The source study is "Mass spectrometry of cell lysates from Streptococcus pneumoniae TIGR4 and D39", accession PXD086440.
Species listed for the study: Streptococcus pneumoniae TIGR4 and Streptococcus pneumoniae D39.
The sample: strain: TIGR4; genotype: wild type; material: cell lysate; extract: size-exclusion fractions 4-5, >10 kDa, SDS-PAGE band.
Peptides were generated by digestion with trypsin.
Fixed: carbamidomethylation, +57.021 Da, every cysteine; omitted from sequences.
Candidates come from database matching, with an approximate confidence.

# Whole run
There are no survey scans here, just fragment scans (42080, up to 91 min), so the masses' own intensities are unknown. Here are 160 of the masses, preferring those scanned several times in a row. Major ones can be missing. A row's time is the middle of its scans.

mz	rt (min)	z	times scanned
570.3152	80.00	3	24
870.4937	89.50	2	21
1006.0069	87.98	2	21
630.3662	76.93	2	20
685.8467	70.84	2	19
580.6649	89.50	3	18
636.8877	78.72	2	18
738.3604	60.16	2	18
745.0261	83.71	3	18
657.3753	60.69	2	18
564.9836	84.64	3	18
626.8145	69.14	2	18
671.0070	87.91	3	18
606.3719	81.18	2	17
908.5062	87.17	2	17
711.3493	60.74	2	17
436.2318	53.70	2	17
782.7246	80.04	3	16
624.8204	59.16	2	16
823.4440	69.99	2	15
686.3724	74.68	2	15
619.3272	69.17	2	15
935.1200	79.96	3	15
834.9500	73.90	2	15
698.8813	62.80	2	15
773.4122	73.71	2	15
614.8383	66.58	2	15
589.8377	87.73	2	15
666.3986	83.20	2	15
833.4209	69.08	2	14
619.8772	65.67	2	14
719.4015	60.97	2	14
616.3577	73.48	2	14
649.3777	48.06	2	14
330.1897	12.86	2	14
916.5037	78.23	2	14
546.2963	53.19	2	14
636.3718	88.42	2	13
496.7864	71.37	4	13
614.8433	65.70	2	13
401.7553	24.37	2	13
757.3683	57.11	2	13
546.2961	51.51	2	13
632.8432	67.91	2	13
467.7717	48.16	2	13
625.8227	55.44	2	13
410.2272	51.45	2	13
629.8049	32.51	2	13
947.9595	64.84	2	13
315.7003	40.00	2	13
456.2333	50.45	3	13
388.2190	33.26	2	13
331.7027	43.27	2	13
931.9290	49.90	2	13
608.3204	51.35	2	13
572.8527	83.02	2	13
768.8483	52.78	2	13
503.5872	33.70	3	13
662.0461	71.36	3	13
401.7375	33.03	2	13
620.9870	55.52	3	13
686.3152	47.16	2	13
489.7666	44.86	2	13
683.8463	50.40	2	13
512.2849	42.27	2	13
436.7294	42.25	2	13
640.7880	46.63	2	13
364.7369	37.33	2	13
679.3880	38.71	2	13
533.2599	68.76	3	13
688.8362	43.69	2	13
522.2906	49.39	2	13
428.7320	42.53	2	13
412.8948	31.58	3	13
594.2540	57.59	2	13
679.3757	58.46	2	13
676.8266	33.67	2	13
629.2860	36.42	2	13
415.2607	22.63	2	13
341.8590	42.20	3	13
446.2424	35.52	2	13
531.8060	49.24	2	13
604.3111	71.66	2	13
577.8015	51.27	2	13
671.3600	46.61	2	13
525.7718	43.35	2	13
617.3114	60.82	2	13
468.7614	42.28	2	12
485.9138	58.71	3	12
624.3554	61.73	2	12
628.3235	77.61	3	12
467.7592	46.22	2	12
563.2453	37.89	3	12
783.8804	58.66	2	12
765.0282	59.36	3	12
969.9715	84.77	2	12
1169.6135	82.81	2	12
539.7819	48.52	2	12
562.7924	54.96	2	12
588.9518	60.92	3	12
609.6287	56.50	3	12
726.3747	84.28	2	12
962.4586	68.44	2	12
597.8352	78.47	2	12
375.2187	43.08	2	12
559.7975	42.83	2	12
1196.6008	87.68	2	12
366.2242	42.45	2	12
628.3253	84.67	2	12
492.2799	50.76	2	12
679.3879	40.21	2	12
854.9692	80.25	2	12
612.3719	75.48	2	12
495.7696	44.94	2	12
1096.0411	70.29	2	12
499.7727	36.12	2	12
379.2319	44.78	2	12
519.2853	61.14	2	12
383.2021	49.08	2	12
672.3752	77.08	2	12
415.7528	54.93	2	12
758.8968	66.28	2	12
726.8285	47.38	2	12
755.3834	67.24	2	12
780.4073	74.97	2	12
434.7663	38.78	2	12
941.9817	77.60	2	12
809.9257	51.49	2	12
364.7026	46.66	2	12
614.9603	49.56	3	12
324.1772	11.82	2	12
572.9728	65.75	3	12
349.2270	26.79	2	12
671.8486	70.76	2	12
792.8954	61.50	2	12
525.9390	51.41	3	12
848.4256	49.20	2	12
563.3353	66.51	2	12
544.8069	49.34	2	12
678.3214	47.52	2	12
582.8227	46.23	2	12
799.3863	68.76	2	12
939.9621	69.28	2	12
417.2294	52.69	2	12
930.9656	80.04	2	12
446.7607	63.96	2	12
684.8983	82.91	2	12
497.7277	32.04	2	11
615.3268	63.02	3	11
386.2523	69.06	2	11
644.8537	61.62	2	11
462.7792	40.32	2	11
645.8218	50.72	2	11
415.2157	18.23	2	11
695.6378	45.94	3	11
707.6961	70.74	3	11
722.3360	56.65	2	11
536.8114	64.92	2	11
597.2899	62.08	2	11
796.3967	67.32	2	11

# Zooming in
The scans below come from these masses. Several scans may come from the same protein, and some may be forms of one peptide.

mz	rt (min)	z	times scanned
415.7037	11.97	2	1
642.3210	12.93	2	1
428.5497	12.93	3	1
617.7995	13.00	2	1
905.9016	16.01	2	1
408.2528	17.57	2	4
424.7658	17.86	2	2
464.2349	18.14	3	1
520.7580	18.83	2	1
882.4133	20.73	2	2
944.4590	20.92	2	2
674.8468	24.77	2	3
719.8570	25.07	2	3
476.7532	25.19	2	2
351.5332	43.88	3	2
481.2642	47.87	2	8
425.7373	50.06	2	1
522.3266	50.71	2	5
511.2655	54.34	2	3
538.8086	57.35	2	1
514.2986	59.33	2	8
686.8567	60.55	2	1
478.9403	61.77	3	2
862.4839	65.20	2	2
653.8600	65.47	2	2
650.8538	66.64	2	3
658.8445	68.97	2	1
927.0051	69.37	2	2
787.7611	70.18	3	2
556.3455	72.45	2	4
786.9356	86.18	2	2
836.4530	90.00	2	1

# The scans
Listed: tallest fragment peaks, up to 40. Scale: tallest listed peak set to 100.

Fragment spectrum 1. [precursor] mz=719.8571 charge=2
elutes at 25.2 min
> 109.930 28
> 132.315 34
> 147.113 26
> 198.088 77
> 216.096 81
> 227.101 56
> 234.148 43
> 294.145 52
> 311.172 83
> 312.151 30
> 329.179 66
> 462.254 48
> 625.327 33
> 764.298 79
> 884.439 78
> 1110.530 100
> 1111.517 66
Ion assignments: 147.113 (y1 +K), 234.148 (y2 +S), 462.254 (y4 +DL), 625.327 (y5 +Y), 884.439 (y8 +GTT), 1110.530 (y10 +PE), 216.096 (b2 +QS), 329.179 (b3 +L), 198.088 (b2-H2O), 311.172 (b3-H2O), 312.151 (b3-NH3), 227.101 (int(PE))
Candidates, best first:
1. QSLPEGTTYDLSK (99%)
Protein: Serine/threonine-protein kinase StkP (stkP, Q04J43)

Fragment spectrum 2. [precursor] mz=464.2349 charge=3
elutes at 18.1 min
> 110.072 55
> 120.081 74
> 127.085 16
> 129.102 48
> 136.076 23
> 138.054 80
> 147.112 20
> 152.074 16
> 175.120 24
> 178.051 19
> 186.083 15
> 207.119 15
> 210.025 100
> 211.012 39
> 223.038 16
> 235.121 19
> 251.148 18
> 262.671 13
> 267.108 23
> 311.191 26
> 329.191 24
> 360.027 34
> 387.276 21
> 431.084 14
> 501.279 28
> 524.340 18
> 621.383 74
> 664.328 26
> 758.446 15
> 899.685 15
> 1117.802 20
Ion assignments: 175.120 (y1 +R), 387.276 (y3 +IV), 524.340 (y4 +H), 262.671 (y4^2+), 621.383 (y5 +P), 311.191 (y5^2+), 758.446 (y6 +H), 110.072 (imm H)
Candidates, best first:
1. AM[Oxidation]ADLDHPHIVR (90%)
Protein: Serine/threonine-protein kinase StkP (stkP, Q04J43)

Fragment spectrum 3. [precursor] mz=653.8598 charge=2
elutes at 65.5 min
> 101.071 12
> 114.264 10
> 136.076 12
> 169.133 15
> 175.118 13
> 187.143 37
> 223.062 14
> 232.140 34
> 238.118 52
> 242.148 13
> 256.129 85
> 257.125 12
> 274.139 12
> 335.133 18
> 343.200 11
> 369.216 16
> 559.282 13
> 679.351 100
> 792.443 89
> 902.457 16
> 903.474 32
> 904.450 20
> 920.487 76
Ion assignments: 175.118 (y1 +R), 232.140 (y2 +G), 679.351 (y6), 792.443 (y7 +L), 920.487 (y8 +Q), 274.139 (b3 +ATT), 903.474 (y8-NH3), 256.129 (b3-H2O), 369.216 (b4-H2O), 242.148 (int(IQ)), 335.133 (int(GNY)), 343.200 (int(TIQ)), 101.071 (imm Q), 136.076 (imm Y)
Candidates, best first:
1. ATTIQLGNYIGR (99%)
Protein: Serine/threonine-protein kinase StkP (stkP, Q04J43)

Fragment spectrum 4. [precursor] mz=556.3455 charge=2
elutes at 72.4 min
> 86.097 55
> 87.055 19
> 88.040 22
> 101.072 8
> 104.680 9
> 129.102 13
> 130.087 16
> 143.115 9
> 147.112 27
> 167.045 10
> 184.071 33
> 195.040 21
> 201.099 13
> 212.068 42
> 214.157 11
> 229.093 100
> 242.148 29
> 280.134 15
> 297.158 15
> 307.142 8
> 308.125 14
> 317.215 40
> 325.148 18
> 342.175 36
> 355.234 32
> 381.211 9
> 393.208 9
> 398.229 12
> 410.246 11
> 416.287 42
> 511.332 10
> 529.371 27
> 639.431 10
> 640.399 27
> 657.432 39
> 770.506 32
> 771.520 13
Ion assignments: 147.112 (y1 +K), 317.215 (y3 +GI), 416.287 (y4 +V), 529.371 (y5 +I), 657.432 (y6 +Q), 770.506 (y7 +I), 229.093 (b2 +NN), 342.175 (b3 +L), 129.102 (y1-H2O), 130.087 (y1-NH3), 640.399 (y6-NH3), 212.068 (b2-NH3), 325.148 (b3-NH3), 87.055 (a1), 201.099 (a2), 214.157 (int(IQ-CO)), 242.148 (int(IQ)), 355.234 (int(LIQ)), 86.097 (imm L/I), 101.072 (imm Q)
Candidates, best first:
1. NNLIQIVGIK (99%)
Protein: Serine/threonine-protein kinase StkP (stkP, Q04J43)

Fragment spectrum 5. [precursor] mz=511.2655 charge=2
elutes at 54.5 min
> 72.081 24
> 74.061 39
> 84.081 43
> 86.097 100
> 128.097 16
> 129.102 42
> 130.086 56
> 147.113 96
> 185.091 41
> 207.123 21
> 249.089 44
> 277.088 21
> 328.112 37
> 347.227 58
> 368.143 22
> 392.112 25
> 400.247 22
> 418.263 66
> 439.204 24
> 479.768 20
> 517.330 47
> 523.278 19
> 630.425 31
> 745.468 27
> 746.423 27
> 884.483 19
Ion assignments: 147.113 (y1 +K), 347.227 (y3 +SI), 418.263 (y4 +A), 517.330 (y5 +V), 630.425 (y6 +I), 277.088 (b2 +M[Oxidation]E), 392.112 (b3 +D), 129.102 (y1-H2O), 130.086 (y1-NH3), 328.112 (b3-CH4SO), 249.089 (a2), 72.081 (imm V), 84.081 (imm K-NH3), 86.097 (imm L/I)
Candidates, best first:
1. M[Oxidation]EDIVASIK (99%)
Protein: ATP-dependent 6-phosphofructokinase (pfkA, Q04L24)

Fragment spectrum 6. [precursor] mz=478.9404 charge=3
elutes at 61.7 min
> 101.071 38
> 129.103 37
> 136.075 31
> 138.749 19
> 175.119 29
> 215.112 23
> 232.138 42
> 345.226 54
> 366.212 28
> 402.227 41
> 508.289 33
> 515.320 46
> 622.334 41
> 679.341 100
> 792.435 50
Against scan 3, the neutral mass is about 128.09 Da heavier. The peaks in common include scan 3's y1, y2, y6 and y7.
Ion assignments: 175.119 (y1 +R), 232.138 (y2 +G), 345.226 (y3 +I), 508.289 (y4 +Y), 622.334 (y5 +N), 679.341 (y6 +G), 792.435 (y7 +L), 515.320 (b5), 215.112 (y2-NH3), 101.071 (imm Q), 136.075 (imm Y)
Candidates, best first:
1. KATTIQLGNYIGR (99%)
Protein: Serine/threonine-protein kinase StkP (stkP, Q04J43)

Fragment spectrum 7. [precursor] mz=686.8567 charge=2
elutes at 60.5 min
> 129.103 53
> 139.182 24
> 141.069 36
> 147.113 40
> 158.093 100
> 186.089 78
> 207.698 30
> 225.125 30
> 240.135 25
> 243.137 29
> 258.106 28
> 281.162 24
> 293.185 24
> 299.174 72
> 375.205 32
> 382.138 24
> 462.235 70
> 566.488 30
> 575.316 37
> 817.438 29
Ion assignments: 147.113 (y1 +K), 375.205 (y4 +GGN), 462.235 (y5 +S), 575.316 (y6 +I), 817.438 (y8 +LE), 186.089 (b2 +NA), 299.174 (b3 +L), 129.103 (y1-H2O), 281.162 (b3-H2O), 158.093 (a2), 225.125 (int(LE-H2O)), 243.137 (int(LE))
Candidates, best first:
1. NALEQLEISGGNK (99%)
Protein: Peptidase, M20/M25/M40 family protein (SPD_0152, A0A0H2ZLI6)

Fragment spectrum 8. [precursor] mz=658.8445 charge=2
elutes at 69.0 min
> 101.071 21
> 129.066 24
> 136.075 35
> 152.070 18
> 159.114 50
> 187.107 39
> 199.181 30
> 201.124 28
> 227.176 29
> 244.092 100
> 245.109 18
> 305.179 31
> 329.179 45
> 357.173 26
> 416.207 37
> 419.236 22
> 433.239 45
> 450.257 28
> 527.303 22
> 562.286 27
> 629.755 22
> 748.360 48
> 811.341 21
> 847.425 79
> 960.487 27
Ion assignments: 305.179 (y3 +GTK), 433.239 (y4 +Q), 562.286 (y5 +E), 748.360 (y6 +W), 847.425 (y7 +V), 129.066 (b2 +GA), 244.092 (b3 +D), 357.173 (b4 +L), 416.207 (y4-NH3), 101.071 (a2), 329.179 (a4), 199.181 (int(LL-CO)), 227.176 (int(LL))
Candidates, best first:
1. GADLLVWEQGTK (99%)
Protein: Peptidase, M20/M25/M40 family protein (SPD_0152, A0A0H2ZLI6)

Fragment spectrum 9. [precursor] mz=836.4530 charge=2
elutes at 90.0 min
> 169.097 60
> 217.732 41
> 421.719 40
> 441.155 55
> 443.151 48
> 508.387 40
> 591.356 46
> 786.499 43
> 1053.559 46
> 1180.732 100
Ion assignments: 1180.732 (y11)
Candidates, best first:
1. SDMSAPAILNVIELAK (55%)
Protein: Peptidase, M20/M25/M40 family protein (SPD_0152, A0A0H2ZLI6), if the peptide is right

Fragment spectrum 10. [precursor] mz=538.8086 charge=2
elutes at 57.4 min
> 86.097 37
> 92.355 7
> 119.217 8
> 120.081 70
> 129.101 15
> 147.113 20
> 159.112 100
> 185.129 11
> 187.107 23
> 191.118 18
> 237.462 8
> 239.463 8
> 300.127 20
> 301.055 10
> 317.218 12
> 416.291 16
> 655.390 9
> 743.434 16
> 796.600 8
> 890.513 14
Ion assignments: 147.113 (y1 +K), 317.218 (y3 +GL), 416.291 (y4 +V), 743.434 (y7 +AQQ), 890.513 (y8 +F), 187.107 (b2 +SV), 129.101 (y1-H2O), 655.390 (y6-NH3), 159.112 (a2), 86.097 (imm L/I), 120.081 (imm F)
Candidates, best first:
1. SVFAQQVGLK (99%)
Protein: Peptidase, M20/M25/M40 family protein (SPD_0152, A0A0H2ZLI6)

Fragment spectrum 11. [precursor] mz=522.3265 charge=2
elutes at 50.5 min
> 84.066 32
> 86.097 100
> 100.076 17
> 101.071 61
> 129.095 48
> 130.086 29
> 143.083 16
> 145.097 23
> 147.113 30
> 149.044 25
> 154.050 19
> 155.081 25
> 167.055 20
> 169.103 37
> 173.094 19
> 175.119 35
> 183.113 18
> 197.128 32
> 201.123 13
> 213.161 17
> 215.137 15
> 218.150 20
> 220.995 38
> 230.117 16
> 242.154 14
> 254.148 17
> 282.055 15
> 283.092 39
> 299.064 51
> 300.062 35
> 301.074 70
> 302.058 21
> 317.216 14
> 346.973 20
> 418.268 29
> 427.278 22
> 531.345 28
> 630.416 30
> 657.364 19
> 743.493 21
Ion assignments: 147.113 (y1 +K), 218.150 (y2 +A), 317.216 (y3 +V), 418.268 (y4 +T), 531.345 (y5 +L), 630.416 (y6 +V), 743.493 (y7 +I), 173.094 (b2 +AT), 130.086 (y1-NH3), 201.123 (y2-NH3), 427.278 (y8-H2O^2+), 155.081 (b2-H2O), 145.097 (a2), 86.097 (imm L/I), 101.071 (imm Q)
Candidates, best first:
1. ATQIVLTVAK (99%)
Protein: Serine/threonine-protein kinase StkP (stkP, Q04J43)

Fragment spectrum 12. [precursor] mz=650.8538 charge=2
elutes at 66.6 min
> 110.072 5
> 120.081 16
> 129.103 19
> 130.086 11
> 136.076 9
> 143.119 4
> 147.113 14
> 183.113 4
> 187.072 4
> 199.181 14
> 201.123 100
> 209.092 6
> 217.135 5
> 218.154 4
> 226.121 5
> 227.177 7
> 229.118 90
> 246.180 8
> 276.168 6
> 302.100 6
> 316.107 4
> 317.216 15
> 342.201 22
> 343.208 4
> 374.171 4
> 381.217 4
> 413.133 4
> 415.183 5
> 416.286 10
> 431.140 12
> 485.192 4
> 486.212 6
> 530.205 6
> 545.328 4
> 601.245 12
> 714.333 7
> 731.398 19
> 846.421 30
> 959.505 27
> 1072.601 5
Ion assignments: 147.113 (y1 +K), 246.180 (y2 +V), 317.216 (y3 +A), 416.286 (y4 +V), 545.328 (y5 +E), 731.398 (y7 +GE), 846.421 (y8 +D), 959.505 (y9 +L), 1072.601 (y10 +I), 229.118 (b2 +DL), 342.201 (b3 +I), 129.103 (y1-H2O), 130.086 (y1-NH3), 201.123 (a2), 187.072 (int(GE)), 199.181 (int(LI-CO)), 227.177 (int(LI)), 302.100 (int(DGE)), 415.183 (int(LDGE)), 431.140 (int(DGEE))
Candidates, best first:
1. DLILDGEEVAVK (99%)
Protein: Serine/threonine-protein kinase StkP (stkP, Q04J43)

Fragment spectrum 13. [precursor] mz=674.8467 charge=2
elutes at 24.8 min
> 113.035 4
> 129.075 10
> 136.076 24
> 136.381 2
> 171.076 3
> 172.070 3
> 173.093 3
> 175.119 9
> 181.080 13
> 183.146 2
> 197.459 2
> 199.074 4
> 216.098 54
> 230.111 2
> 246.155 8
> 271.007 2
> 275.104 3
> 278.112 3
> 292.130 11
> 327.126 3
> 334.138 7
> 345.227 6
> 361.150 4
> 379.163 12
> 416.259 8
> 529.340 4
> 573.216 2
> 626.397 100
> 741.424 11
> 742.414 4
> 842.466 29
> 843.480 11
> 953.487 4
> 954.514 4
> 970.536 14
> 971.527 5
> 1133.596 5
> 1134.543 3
Ion assignments: 175.119 (y1 +R), 246.155 (y2 +A), 345.227 (y3 +V), 416.259 (y4 +A), 529.340 (y5 +I), 626.397 (y6 +P), 741.424 (y7 +D), 842.466 (y8 +T), 970.536 (y9 +Q), 1133.596 (y10 +Y), 216.098 (b2 +TN), 379.163 (b3 +Y), 953.487 (y9-NH3), 199.074 (b2-NH3), 361.150 (b3-H2O), 230.111 (int(QT)), 278.112 (int(NY)), 292.130 (int(YQ)), 136.076 (imm Y)
Candidates, best first:
1. TNYQTDPIAVAR (99%)
Protein: Serine/threonine-protein kinase StkP (stkP, Q04J43)

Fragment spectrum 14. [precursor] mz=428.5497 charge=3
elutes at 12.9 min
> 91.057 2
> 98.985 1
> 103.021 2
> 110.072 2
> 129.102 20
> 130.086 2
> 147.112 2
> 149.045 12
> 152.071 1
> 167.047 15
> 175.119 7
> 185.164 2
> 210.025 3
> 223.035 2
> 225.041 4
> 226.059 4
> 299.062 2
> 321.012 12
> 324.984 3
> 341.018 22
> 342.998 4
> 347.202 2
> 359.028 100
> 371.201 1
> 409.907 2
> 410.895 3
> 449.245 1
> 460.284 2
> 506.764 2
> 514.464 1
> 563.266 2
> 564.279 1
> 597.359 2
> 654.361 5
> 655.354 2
Ion assignments: 175.119 (y1 +R), 347.202 (y3 +TA), 460.284 (y4 +I), 654.361 (y6 +GH), 449.245 (y8^2+ +DK), 506.764 (y9^2+ +D), 564.279 (y10^2+ +D), 129.102 (a2), 110.072 (imm H)
Candidates, best first:
1. GVDDDKGHITAR (99%)
Protein: Peptidase, M20/M25/M40 family protein (SPD_0152, A0A0H2ZLI6)

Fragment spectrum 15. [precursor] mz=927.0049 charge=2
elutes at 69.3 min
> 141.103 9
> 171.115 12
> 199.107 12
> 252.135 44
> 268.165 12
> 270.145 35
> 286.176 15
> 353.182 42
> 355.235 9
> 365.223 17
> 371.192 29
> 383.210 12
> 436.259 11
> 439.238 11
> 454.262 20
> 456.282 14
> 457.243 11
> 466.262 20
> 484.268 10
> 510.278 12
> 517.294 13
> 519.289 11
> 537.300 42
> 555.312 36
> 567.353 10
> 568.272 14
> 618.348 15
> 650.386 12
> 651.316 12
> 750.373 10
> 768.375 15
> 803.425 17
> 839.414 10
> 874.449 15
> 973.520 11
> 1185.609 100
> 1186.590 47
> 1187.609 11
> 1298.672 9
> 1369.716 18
Ion assignments: 517.294 (y5), 618.348 (y6 +T), 803.425 (y8 +GQ), 874.449 (y9 +A), 973.520 (y10 +V), 1185.609 (y12 +PD), 1298.672 (y13 +I), 1369.716 (y14 +A), 199.107 (b2 +TP), 270.145 (b3 +A), 371.192 (b4 +T), 484.268 (b5 +I), 555.312 (b6 +A), 252.135 (b3-H2O), 353.182 (b4-H2O), 466.262 (b5-H2O), 537.300 (b6-H2O), 650.386 (b7-H2O), 171.115 (a2), 456.282 (a5), 268.165 (int(ATI-H2O)), 286.176 (int(ATI)), 454.262 (int(PATIA)), 568.272 (int(PDVAGQ))
Candidates, best first:
1. TPATIAIPDVAGQTVAEAK (99%)
Protein: Serine/threonine-protein kinase StkP (stkP, Q04J43)

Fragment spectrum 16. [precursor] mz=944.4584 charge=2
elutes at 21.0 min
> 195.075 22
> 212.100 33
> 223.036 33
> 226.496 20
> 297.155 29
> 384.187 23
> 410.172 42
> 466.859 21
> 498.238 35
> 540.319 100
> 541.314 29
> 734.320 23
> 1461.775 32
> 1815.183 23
Ion assignments: 540.319 (y5), 212.100 (b2 +NP), 498.238 (b5 +SQA), 195.075 (b2-NH3), 410.172 (b4-NH3), 297.155 (int(PQA)), 384.187 (int(PSQA))
Candidates, best first:
1. NPSQAVTEETYQPQAPK (60%)
Protein: Serine/threonine-protein kinase StkP (stkP, Q04J43), if the peptide is right

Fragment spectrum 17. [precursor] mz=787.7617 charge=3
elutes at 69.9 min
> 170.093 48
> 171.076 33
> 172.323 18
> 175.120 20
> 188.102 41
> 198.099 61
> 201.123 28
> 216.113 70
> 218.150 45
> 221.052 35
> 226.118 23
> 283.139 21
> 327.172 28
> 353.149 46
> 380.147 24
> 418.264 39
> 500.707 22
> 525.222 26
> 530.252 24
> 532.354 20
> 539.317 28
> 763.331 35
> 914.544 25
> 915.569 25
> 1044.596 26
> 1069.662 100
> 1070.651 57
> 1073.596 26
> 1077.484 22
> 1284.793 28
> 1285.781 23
Ion assignments: 218.150 (y2 +AK), 418.264 (y4 +TV), 1069.662 (y10), 1284.793 (y12 +SK), 1073.596 (y21^2+), 1077.484 (b11), 201.123 (y2-NH3), 353.149 (b4-NH3), 188.102 (a2), 226.118 (int(PGA)), 283.139 (int(PGAG)), 380.147 (int(TYD)), 539.317 (int(PTQIV))
Candidates, best first:
1. QSPGAGTTYDVSKPTQIVLTVAK (60%)
Protein: Serine/threonine-protein kinase StkP (stkP, Q04J43), if the peptide is right

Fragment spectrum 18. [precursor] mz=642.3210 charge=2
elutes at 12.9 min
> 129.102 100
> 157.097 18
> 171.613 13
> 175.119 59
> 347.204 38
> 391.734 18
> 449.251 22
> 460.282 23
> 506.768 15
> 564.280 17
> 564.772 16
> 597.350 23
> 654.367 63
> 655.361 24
Same neutral mass as scan 14, in a different charge state and at about the same time. Shared peaks include that scan's y1, y3, y4, y6, y8^2+, y9^2+ and y10^2+.
Ion assignments: 175.119 (y1 +R), 347.204 (y3 +TA), 460.282 (y4 +I), 597.350 (y5 +H), 654.367 (y6 +G), 391.734 (y7^2+ +K), 449.251 (y8^2+ +D), 506.768 (y9^2+ +D), 564.280 (y10^2+ +D), 157.097 (b2 +GV), 129.102 (a2)
Candidates, best first:
1. GVDDDKGHITAR (99%)
Protein: Peptidase, M20/M25/M40 family protein (SPD_0152, A0A0H2ZLI6)

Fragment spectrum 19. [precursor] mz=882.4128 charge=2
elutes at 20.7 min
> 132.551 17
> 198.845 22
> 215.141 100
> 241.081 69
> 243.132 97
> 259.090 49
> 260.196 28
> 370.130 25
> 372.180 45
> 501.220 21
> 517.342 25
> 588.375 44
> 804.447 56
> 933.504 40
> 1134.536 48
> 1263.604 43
Ion assignments: 260.196 (y2 +LK), 517.342 (y5 +GTV), 588.375 (y6 +A), 804.447 (y8 +SE), 933.504 (y9 +E), 1263.604 (y12 +ESN), 243.132 (b2 +IE), 372.180 (b3 +E), 501.220 (b4 +E), 215.141 (a2)
Candidates, best first:
1. IEEEESNESEAGTVLK (99%)
Protein: Serine/threonine-protein kinase StkP (stkP, Q04J43)

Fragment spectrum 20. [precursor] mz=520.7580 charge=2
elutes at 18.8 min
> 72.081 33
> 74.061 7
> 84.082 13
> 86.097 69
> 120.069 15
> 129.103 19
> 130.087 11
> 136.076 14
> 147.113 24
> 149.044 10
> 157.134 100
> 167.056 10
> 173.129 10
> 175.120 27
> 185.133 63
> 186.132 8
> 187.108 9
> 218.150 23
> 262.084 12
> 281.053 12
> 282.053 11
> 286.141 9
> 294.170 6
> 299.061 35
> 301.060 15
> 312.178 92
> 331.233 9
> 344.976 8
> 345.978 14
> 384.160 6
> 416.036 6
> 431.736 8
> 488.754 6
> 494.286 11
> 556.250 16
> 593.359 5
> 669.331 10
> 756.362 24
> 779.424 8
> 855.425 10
Ion assignments: 147.113 (y1 +K), 218.150 (y2 +A), 331.233 (y3 +L), 593.359 (y5 +VY), 779.424 (y7 +AD), 262.084 (b3 +GGM[Oxidation]), 129.103 (y1-H2O), 130.087 (y1-NH3), 488.754 (parent-CH4SO^2+), 286.141 (int(ADV)), 72.081 (imm V), 84.082 (imm K-NH3), 86.097 (imm L/I), 136.076 (imm Y)
Candidates, best first:
1. GGM[Oxidation]ADVYLAK (99%)
Protein: Serine/threonine-protein kinase StkP (stkP, Q04J43)

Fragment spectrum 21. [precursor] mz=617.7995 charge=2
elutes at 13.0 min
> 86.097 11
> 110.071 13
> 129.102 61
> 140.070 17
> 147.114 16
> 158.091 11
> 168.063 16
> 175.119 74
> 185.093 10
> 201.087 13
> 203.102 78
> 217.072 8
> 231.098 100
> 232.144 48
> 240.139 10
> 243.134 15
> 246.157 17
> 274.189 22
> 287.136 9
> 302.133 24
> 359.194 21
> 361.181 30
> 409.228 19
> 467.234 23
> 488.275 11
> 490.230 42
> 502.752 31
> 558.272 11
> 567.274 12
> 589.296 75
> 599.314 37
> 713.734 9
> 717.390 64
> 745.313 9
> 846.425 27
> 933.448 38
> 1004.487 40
Ion assignments: 175.119 (y1 +R), 232.144 (y2 +G), 361.181 (y3 +E), 490.230 (y4 +E), 589.296 (y5 +V), 717.390 (y6 +K), 359.194 (y6^2+), 846.425 (y7 +E), 933.448 (y8 +S), 467.234 (y8^2+), 1004.487 (y9 +A), 502.752 (y9^2+), 567.274 (y10^2+ +E), 231.098 (b2 +TE), 302.133 (b3 +A), 158.091 (y1-NH3), 558.272 (y10-H2O^2+), 203.102 (a2), 201.087 (int(EA))
Candidates, best first:
1. TEASEKVEEGR (99%)
Protein: Serine/threonine-protein kinase StkP (stkP, Q04J43)

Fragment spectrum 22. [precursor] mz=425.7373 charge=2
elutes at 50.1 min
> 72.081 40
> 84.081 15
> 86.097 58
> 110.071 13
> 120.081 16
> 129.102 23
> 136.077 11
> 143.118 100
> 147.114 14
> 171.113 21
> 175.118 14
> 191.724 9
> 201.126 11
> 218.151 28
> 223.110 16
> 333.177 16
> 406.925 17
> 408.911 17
Ion assignments: 147.114 (y1 +K), 218.151 (y2 +A), 333.177 (y3 +D), 171.113 (b2 +GI), 129.102 (y1-H2O), 201.126 (y2-NH3), 143.118 (a2), 72.081 (imm V), 84.081 (imm K-NH3), 86.097 (imm L/I), 120.081 (imm F)
Candidates, best first:
1. GIVTFDAK (95%)
Protein: Peptidase, M20/M25/M40 family protein (SPD_0152, A0A0H2ZLI6)

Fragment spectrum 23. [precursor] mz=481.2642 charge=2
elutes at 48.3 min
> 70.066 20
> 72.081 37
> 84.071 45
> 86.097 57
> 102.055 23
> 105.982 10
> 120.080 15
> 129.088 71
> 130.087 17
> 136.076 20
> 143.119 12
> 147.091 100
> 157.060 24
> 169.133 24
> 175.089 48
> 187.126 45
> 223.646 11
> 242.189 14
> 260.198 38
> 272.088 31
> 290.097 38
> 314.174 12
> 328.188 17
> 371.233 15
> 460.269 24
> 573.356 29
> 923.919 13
Ion assignments: 260.198 (y2 +LK), 460.269 (y4 +AE), 573.356 (y5 +I), 290.097 (b3 +SSD), 130.087 (y1-NH3), 371.233 (y3-H2O), 157.060 (b2-H2O), 272.088 (b3-H2O), 314.174 (int(IAE)), 328.188 (int(DVI)), 72.081 (imm V), 86.097 (imm L/I), 102.055 (imm E)
Candidates, best first:
1. SSDVIAELK (99%)
Protein: Serine/threonine-protein kinase StkP (stkP, Q04J43)

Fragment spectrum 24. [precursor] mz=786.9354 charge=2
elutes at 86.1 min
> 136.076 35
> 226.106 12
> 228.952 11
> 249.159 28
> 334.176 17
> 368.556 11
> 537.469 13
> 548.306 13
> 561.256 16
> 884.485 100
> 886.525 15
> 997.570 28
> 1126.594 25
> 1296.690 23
Ion assignments: 561.256 (y4), 884.485 (y7 +PLL), 997.570 (y8 +L), 1126.594 (y9 +E), 334.176 (b3 +IYG), 249.159 (a2), 136.076 (imm Y)
Candidates, best first:
1. IYGLELPLLQEER (90%)
Protein: Peptidase, M20/M25/M40 family protein (SPD_0152, A0A0H2ZLI6)

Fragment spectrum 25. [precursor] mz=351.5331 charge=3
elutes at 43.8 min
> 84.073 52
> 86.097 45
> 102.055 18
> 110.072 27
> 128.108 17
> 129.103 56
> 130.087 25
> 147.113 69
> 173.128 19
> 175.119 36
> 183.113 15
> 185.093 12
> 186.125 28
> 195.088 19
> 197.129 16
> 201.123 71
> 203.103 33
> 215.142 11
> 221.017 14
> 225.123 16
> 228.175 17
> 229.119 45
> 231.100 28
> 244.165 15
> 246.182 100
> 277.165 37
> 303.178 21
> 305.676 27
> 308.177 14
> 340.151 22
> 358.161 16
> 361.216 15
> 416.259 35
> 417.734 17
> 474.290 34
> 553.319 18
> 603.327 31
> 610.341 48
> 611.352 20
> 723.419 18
Ion assignments: 175.119 (y1 +R), 303.178 (y2 +Q), 416.259 (y3 +I), 553.319 (y4 +H), 277.165 (y4^2+), 610.341 (y5 +G), 305.676 (y5^2+), 723.419 (y6 +L), 201.123 (b2 +VT), 417.734 (y7-H2O^2+), 183.113 (b2-H2O), 173.128 (a2), 86.097 (imm L/I), 102.055 (imm E), 110.072 (imm H)
Candidates, best first:
1. VTELGHIQR (99%)
Protein: ATP-dependent 6-phosphofructokinase (pfkA, Q04L24)

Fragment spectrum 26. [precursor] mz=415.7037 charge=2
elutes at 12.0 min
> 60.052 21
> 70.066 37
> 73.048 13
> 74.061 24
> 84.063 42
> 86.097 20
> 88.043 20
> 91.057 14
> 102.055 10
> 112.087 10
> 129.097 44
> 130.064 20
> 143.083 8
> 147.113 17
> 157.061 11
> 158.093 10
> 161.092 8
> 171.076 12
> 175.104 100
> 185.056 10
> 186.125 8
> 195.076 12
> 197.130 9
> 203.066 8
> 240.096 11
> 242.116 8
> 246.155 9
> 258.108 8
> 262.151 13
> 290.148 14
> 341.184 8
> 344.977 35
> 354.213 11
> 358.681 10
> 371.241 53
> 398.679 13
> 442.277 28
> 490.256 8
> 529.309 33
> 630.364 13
Ion assignments: 262.151 (y2 +SR), 490.256 (y4 +EV), 358.681 (y6^2+ +PE), 158.093 (y1-NH3), 195.076 (b2-NH3), 70.066 (imm P), 102.055 (imm E), 112.087 (imm R-NH3)
Candidates, best first:
1. NPEEVSR (90%)
Protein: Peptidase, M20/M25/M40 family protein (SPD_0152, A0A0H2ZLI6)

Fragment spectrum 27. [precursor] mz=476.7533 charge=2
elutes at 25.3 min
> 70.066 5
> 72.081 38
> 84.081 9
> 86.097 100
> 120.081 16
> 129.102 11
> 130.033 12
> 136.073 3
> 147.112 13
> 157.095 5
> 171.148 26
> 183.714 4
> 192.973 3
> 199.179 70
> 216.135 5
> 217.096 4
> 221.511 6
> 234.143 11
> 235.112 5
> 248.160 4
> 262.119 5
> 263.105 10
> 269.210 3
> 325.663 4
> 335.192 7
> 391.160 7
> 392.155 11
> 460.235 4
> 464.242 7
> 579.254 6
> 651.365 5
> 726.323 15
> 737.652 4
Ion assignments: 147.112 (y1 +K), 234.143 (y2 +S), 335.192 (y3 +T), 464.242 (y4 +E), 579.254 (y5 +D), 726.323 (y6 +F), 129.102 (y1-H2O), 216.135 (y2-H2O), 199.179 (a2), 84.081 (imm K-NH3), 86.097 (imm L/I), 120.081 (imm F)
Candidates, best first:
1. LIFDETSK (99%)
Protein: Serine/threonine-protein kinase StkP (stkP, Q04J43)

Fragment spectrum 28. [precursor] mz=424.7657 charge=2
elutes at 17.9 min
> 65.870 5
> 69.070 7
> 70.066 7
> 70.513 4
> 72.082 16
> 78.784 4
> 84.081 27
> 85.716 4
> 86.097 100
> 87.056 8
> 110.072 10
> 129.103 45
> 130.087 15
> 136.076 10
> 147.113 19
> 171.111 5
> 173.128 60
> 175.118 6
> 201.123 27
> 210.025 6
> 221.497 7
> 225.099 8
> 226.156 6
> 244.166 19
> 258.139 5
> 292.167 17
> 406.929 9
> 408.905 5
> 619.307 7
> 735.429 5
Ion assignments: 147.113 (y1 +K), 244.166 (y2 +P), 735.429 (y6), 201.123 (b2 +IS), 129.103 (y1-H2O), 130.087 (y1-NH3), 226.156 (y2-H2O), 173.128 (a2), 292.167 (int(YK)), 70.066 (imm P), 84.081 (imm K-NH3), 86.097 (imm L/I), 136.076 (imm Y)
Candidates, best first:
1. ISIYKPK (70%)
Protein: Serine/threonine-protein kinase StkP (stkP, Q04J43), if the peptide is right

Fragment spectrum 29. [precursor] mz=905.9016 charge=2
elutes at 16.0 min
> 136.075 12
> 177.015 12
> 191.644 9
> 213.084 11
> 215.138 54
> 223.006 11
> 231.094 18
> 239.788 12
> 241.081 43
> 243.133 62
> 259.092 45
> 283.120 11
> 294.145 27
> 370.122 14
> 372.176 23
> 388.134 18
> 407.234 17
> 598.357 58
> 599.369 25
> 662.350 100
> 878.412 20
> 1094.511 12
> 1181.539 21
Ion assignments: 294.145 (y2 +M[Oxidation]K), 407.234 (y3 +I), 662.350 (y6 +PGT), 878.412 (y8 +SE), 1094.511 (y10 +SE), 1181.539 (y11 +S), 243.133 (b2 +IE), 372.176 (b3 +E), 598.357 (y6-CH4SO), 215.138 (a2), 241.081 (int(EE-H2O)), 259.092 (int(EE)), 370.122 (int(EEE-H2O)), 388.134 (int(EEE))
Candidates, best first:
1. IEEEESSESEPGTIM[Oxidation]K (99%)
Protein: Serine/threonine-protein kinase StkP (stkP, Q04J43)

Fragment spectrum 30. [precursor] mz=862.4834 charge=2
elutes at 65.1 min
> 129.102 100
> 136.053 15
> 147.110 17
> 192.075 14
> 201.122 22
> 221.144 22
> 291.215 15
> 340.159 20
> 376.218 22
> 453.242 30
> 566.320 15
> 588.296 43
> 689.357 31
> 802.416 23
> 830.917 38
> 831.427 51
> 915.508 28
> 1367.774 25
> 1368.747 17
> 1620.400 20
Ion assignments: 376.218 (y4), 588.296 (y6 +PD), 689.357 (y7 +T), 802.416 (y8 +L), 915.508 (y9 +L), 1367.774 (y13), 129.102 (y1-H2O), 201.122 (a2), 340.159 (int(PQN)), 453.242 (int(PQNI))
Candidates, best first:
1. DLKPQNILLTPDGTAK (90%)
Protein: Serine/threonine-protein kinase StkP (stkP, Q04J43)

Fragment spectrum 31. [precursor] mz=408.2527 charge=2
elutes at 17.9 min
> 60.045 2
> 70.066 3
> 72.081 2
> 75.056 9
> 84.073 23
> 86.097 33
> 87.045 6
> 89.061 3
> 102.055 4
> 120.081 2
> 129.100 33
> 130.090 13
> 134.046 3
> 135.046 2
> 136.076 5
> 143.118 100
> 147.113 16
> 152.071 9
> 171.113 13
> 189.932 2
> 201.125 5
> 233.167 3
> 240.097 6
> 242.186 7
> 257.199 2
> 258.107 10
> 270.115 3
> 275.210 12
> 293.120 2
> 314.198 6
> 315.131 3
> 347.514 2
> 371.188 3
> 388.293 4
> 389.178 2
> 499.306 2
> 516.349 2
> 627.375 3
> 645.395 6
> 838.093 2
Ion assignments: 147.113 (y1 +K), 275.210 (y2 +K), 388.293 (y3 +L), 516.349 (y4 +Q), 645.395 (y5 +E), 171.113 (b2 +GI), 257.199 (y2-H2O), 314.198 (y5-H2O^2+), 143.118 (a2), 240.097 (int(EQ-H2O)), 242.186 (int(LK)), 258.107 (int(EQ)), 86.097 (imm L/I), 102.055 (imm E)
Candidates, best first:
1. GIEQLKK (99%)
Protein: ATP-dependent 6-phosphofructokinase (pfkA, Q04L24)

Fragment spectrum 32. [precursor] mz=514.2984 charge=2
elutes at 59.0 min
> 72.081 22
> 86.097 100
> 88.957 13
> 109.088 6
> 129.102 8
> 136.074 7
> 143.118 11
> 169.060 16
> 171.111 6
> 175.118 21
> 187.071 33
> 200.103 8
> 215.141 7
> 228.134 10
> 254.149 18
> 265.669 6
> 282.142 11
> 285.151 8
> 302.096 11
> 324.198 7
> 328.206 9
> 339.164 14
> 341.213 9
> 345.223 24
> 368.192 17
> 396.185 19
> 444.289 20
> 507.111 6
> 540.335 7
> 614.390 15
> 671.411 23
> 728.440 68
Ion assignments: 175.118 (y1 +R), 345.223 (y3 +GI), 444.289 (y4 +V), 614.390 (y6 +VA), 671.411 (y7 +G), 728.440 (y8 +G), 187.071 (b2 +EG), 169.060 (b2-H2O), 282.142 (b3-H2O), 339.164 (b4-H2O), 396.185 (b5-H2O), 143.118 (int(GI-CO)), 171.111 (int(GI)), 228.134 (int(GIG)), 72.081 (imm V), 86.097 (imm L/I)
Candidates, best first:
1. EGIGGVAVGIR (99%)
Protein: ATP-dependent 6-phosphofructokinase (pfkA, Q04L24)

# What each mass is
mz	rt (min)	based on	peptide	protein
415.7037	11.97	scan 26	NPEEVSR	Peptidase, M20/M25/M40 family protein (A0A0H2ZLI6)
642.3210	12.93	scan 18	GVDDDKGHITAR	Peptidase, M20/M25/M40 family protein (A0A0H2ZLI6)
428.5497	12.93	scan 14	GVDDDKGHITAR	Peptidase, M20/M25/M40 family protein (A0A0H2ZLI6)
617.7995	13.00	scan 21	TEASEKVEEGR	stkP
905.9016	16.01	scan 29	IEEEESSESEPGTIM[Oxidation]K	stkP
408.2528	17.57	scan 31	GIEQLKK	pfkA
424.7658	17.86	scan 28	ISIYKPK (uncertain)	stkP, if the peptide is right
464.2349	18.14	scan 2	AM[Oxidation]ADLDHPHIVR	stkP
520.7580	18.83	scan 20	GGM[Oxidation]ADVYLAK	stkP
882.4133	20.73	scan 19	IEEEESNESEAGTVLK	stkP
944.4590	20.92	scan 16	NPSQAVTEETYQPQAPK (uncertain)	stkP, if the peptide is right
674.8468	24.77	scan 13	TNYQTDPIAVAR	stkP
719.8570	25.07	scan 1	QSLPEGTTYDLSK	stkP
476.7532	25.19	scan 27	LIFDETSK	stkP
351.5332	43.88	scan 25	VTELGHIQR	pfkA
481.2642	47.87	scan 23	SSDVIAELK	stkP
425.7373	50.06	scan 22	GIVTFDAK	Peptidase, M20/M25/M40 family protein (A0A0H2ZLI6)
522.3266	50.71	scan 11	ATQIVLTVAK	stkP
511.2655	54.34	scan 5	M[Oxidation]EDIVASIK	pfkA
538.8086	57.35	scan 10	SVFAQQVGLK	Peptidase, M20/M25/M40 family protein (A0A0H2ZLI6)
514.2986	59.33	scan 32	EGIGGVAVGIR	pfkA
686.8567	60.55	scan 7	NALEQLEISGGNK	Peptidase, M20/M25/M40 family protein (A0A0H2ZLI6)
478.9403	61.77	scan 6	KATTIQLGNYIGR	stkP
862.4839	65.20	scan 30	DLKPQNILLTPDGTAK	stkP
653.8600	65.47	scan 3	ATTIQLGNYIGR	stkP
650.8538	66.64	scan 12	DLILDGEEVAVK	stkP
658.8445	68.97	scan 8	GADLLVWEQGTK	Peptidase, M20/M25/M40 family protein (A0A0H2ZLI6)
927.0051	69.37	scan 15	TPATIAIPDVAGQTVAEAK	stkP
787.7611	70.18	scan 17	QSPGAGTTYDVSKPTQIVLTVAK (uncertain)	stkP, if the peptide is right
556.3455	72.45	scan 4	NNLIQIVGIK	stkP
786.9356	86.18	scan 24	IYGLELPLLQEER	Peptidase, M20/M25/M40 family protein (A0A0H2ZLI6)
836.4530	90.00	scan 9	SDMSAPAILNVIELAK (uncertain)	Peptidase, M20/M25/M40 family protein (A0A0H2ZLI6), if the peptide is right

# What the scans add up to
- Scans 1, 2, 3, 4, 6, 11, 12, 13, 15, 19, 20, 21, 23, 27, 29 and 30: 16 peptides of Serine/threonine-protein kinase StkP (stkP, Q04J43). These scans cover residues 21-42, 46-57, 64-75, 136-151, 283-290, 366-384, 399-409, 448-456, 467-518, 539-554 and 597-606 of its 659 residues. Scans 16, 17 and 28 may belong here too.
- Scans 5, 25, 31 and 32: 4 peptides of ATP-dependent 6-phosphofructokinase (pfkA, Q04L24). These scans cover residues 85-91, 198-206, 245-253 and 278-288 of its 335 residues.
- Scans 7, 8, 10, 14, 18, 22, 24 and 26: 7 peptides of Peptidase, M20/M25/M40 family protein (SPD_0152, A0A0H2ZLI6). These scans cover residues 34-43, 120-131, 177-209 and 273-292 of its 457 residues. Scan 9 may belong here too.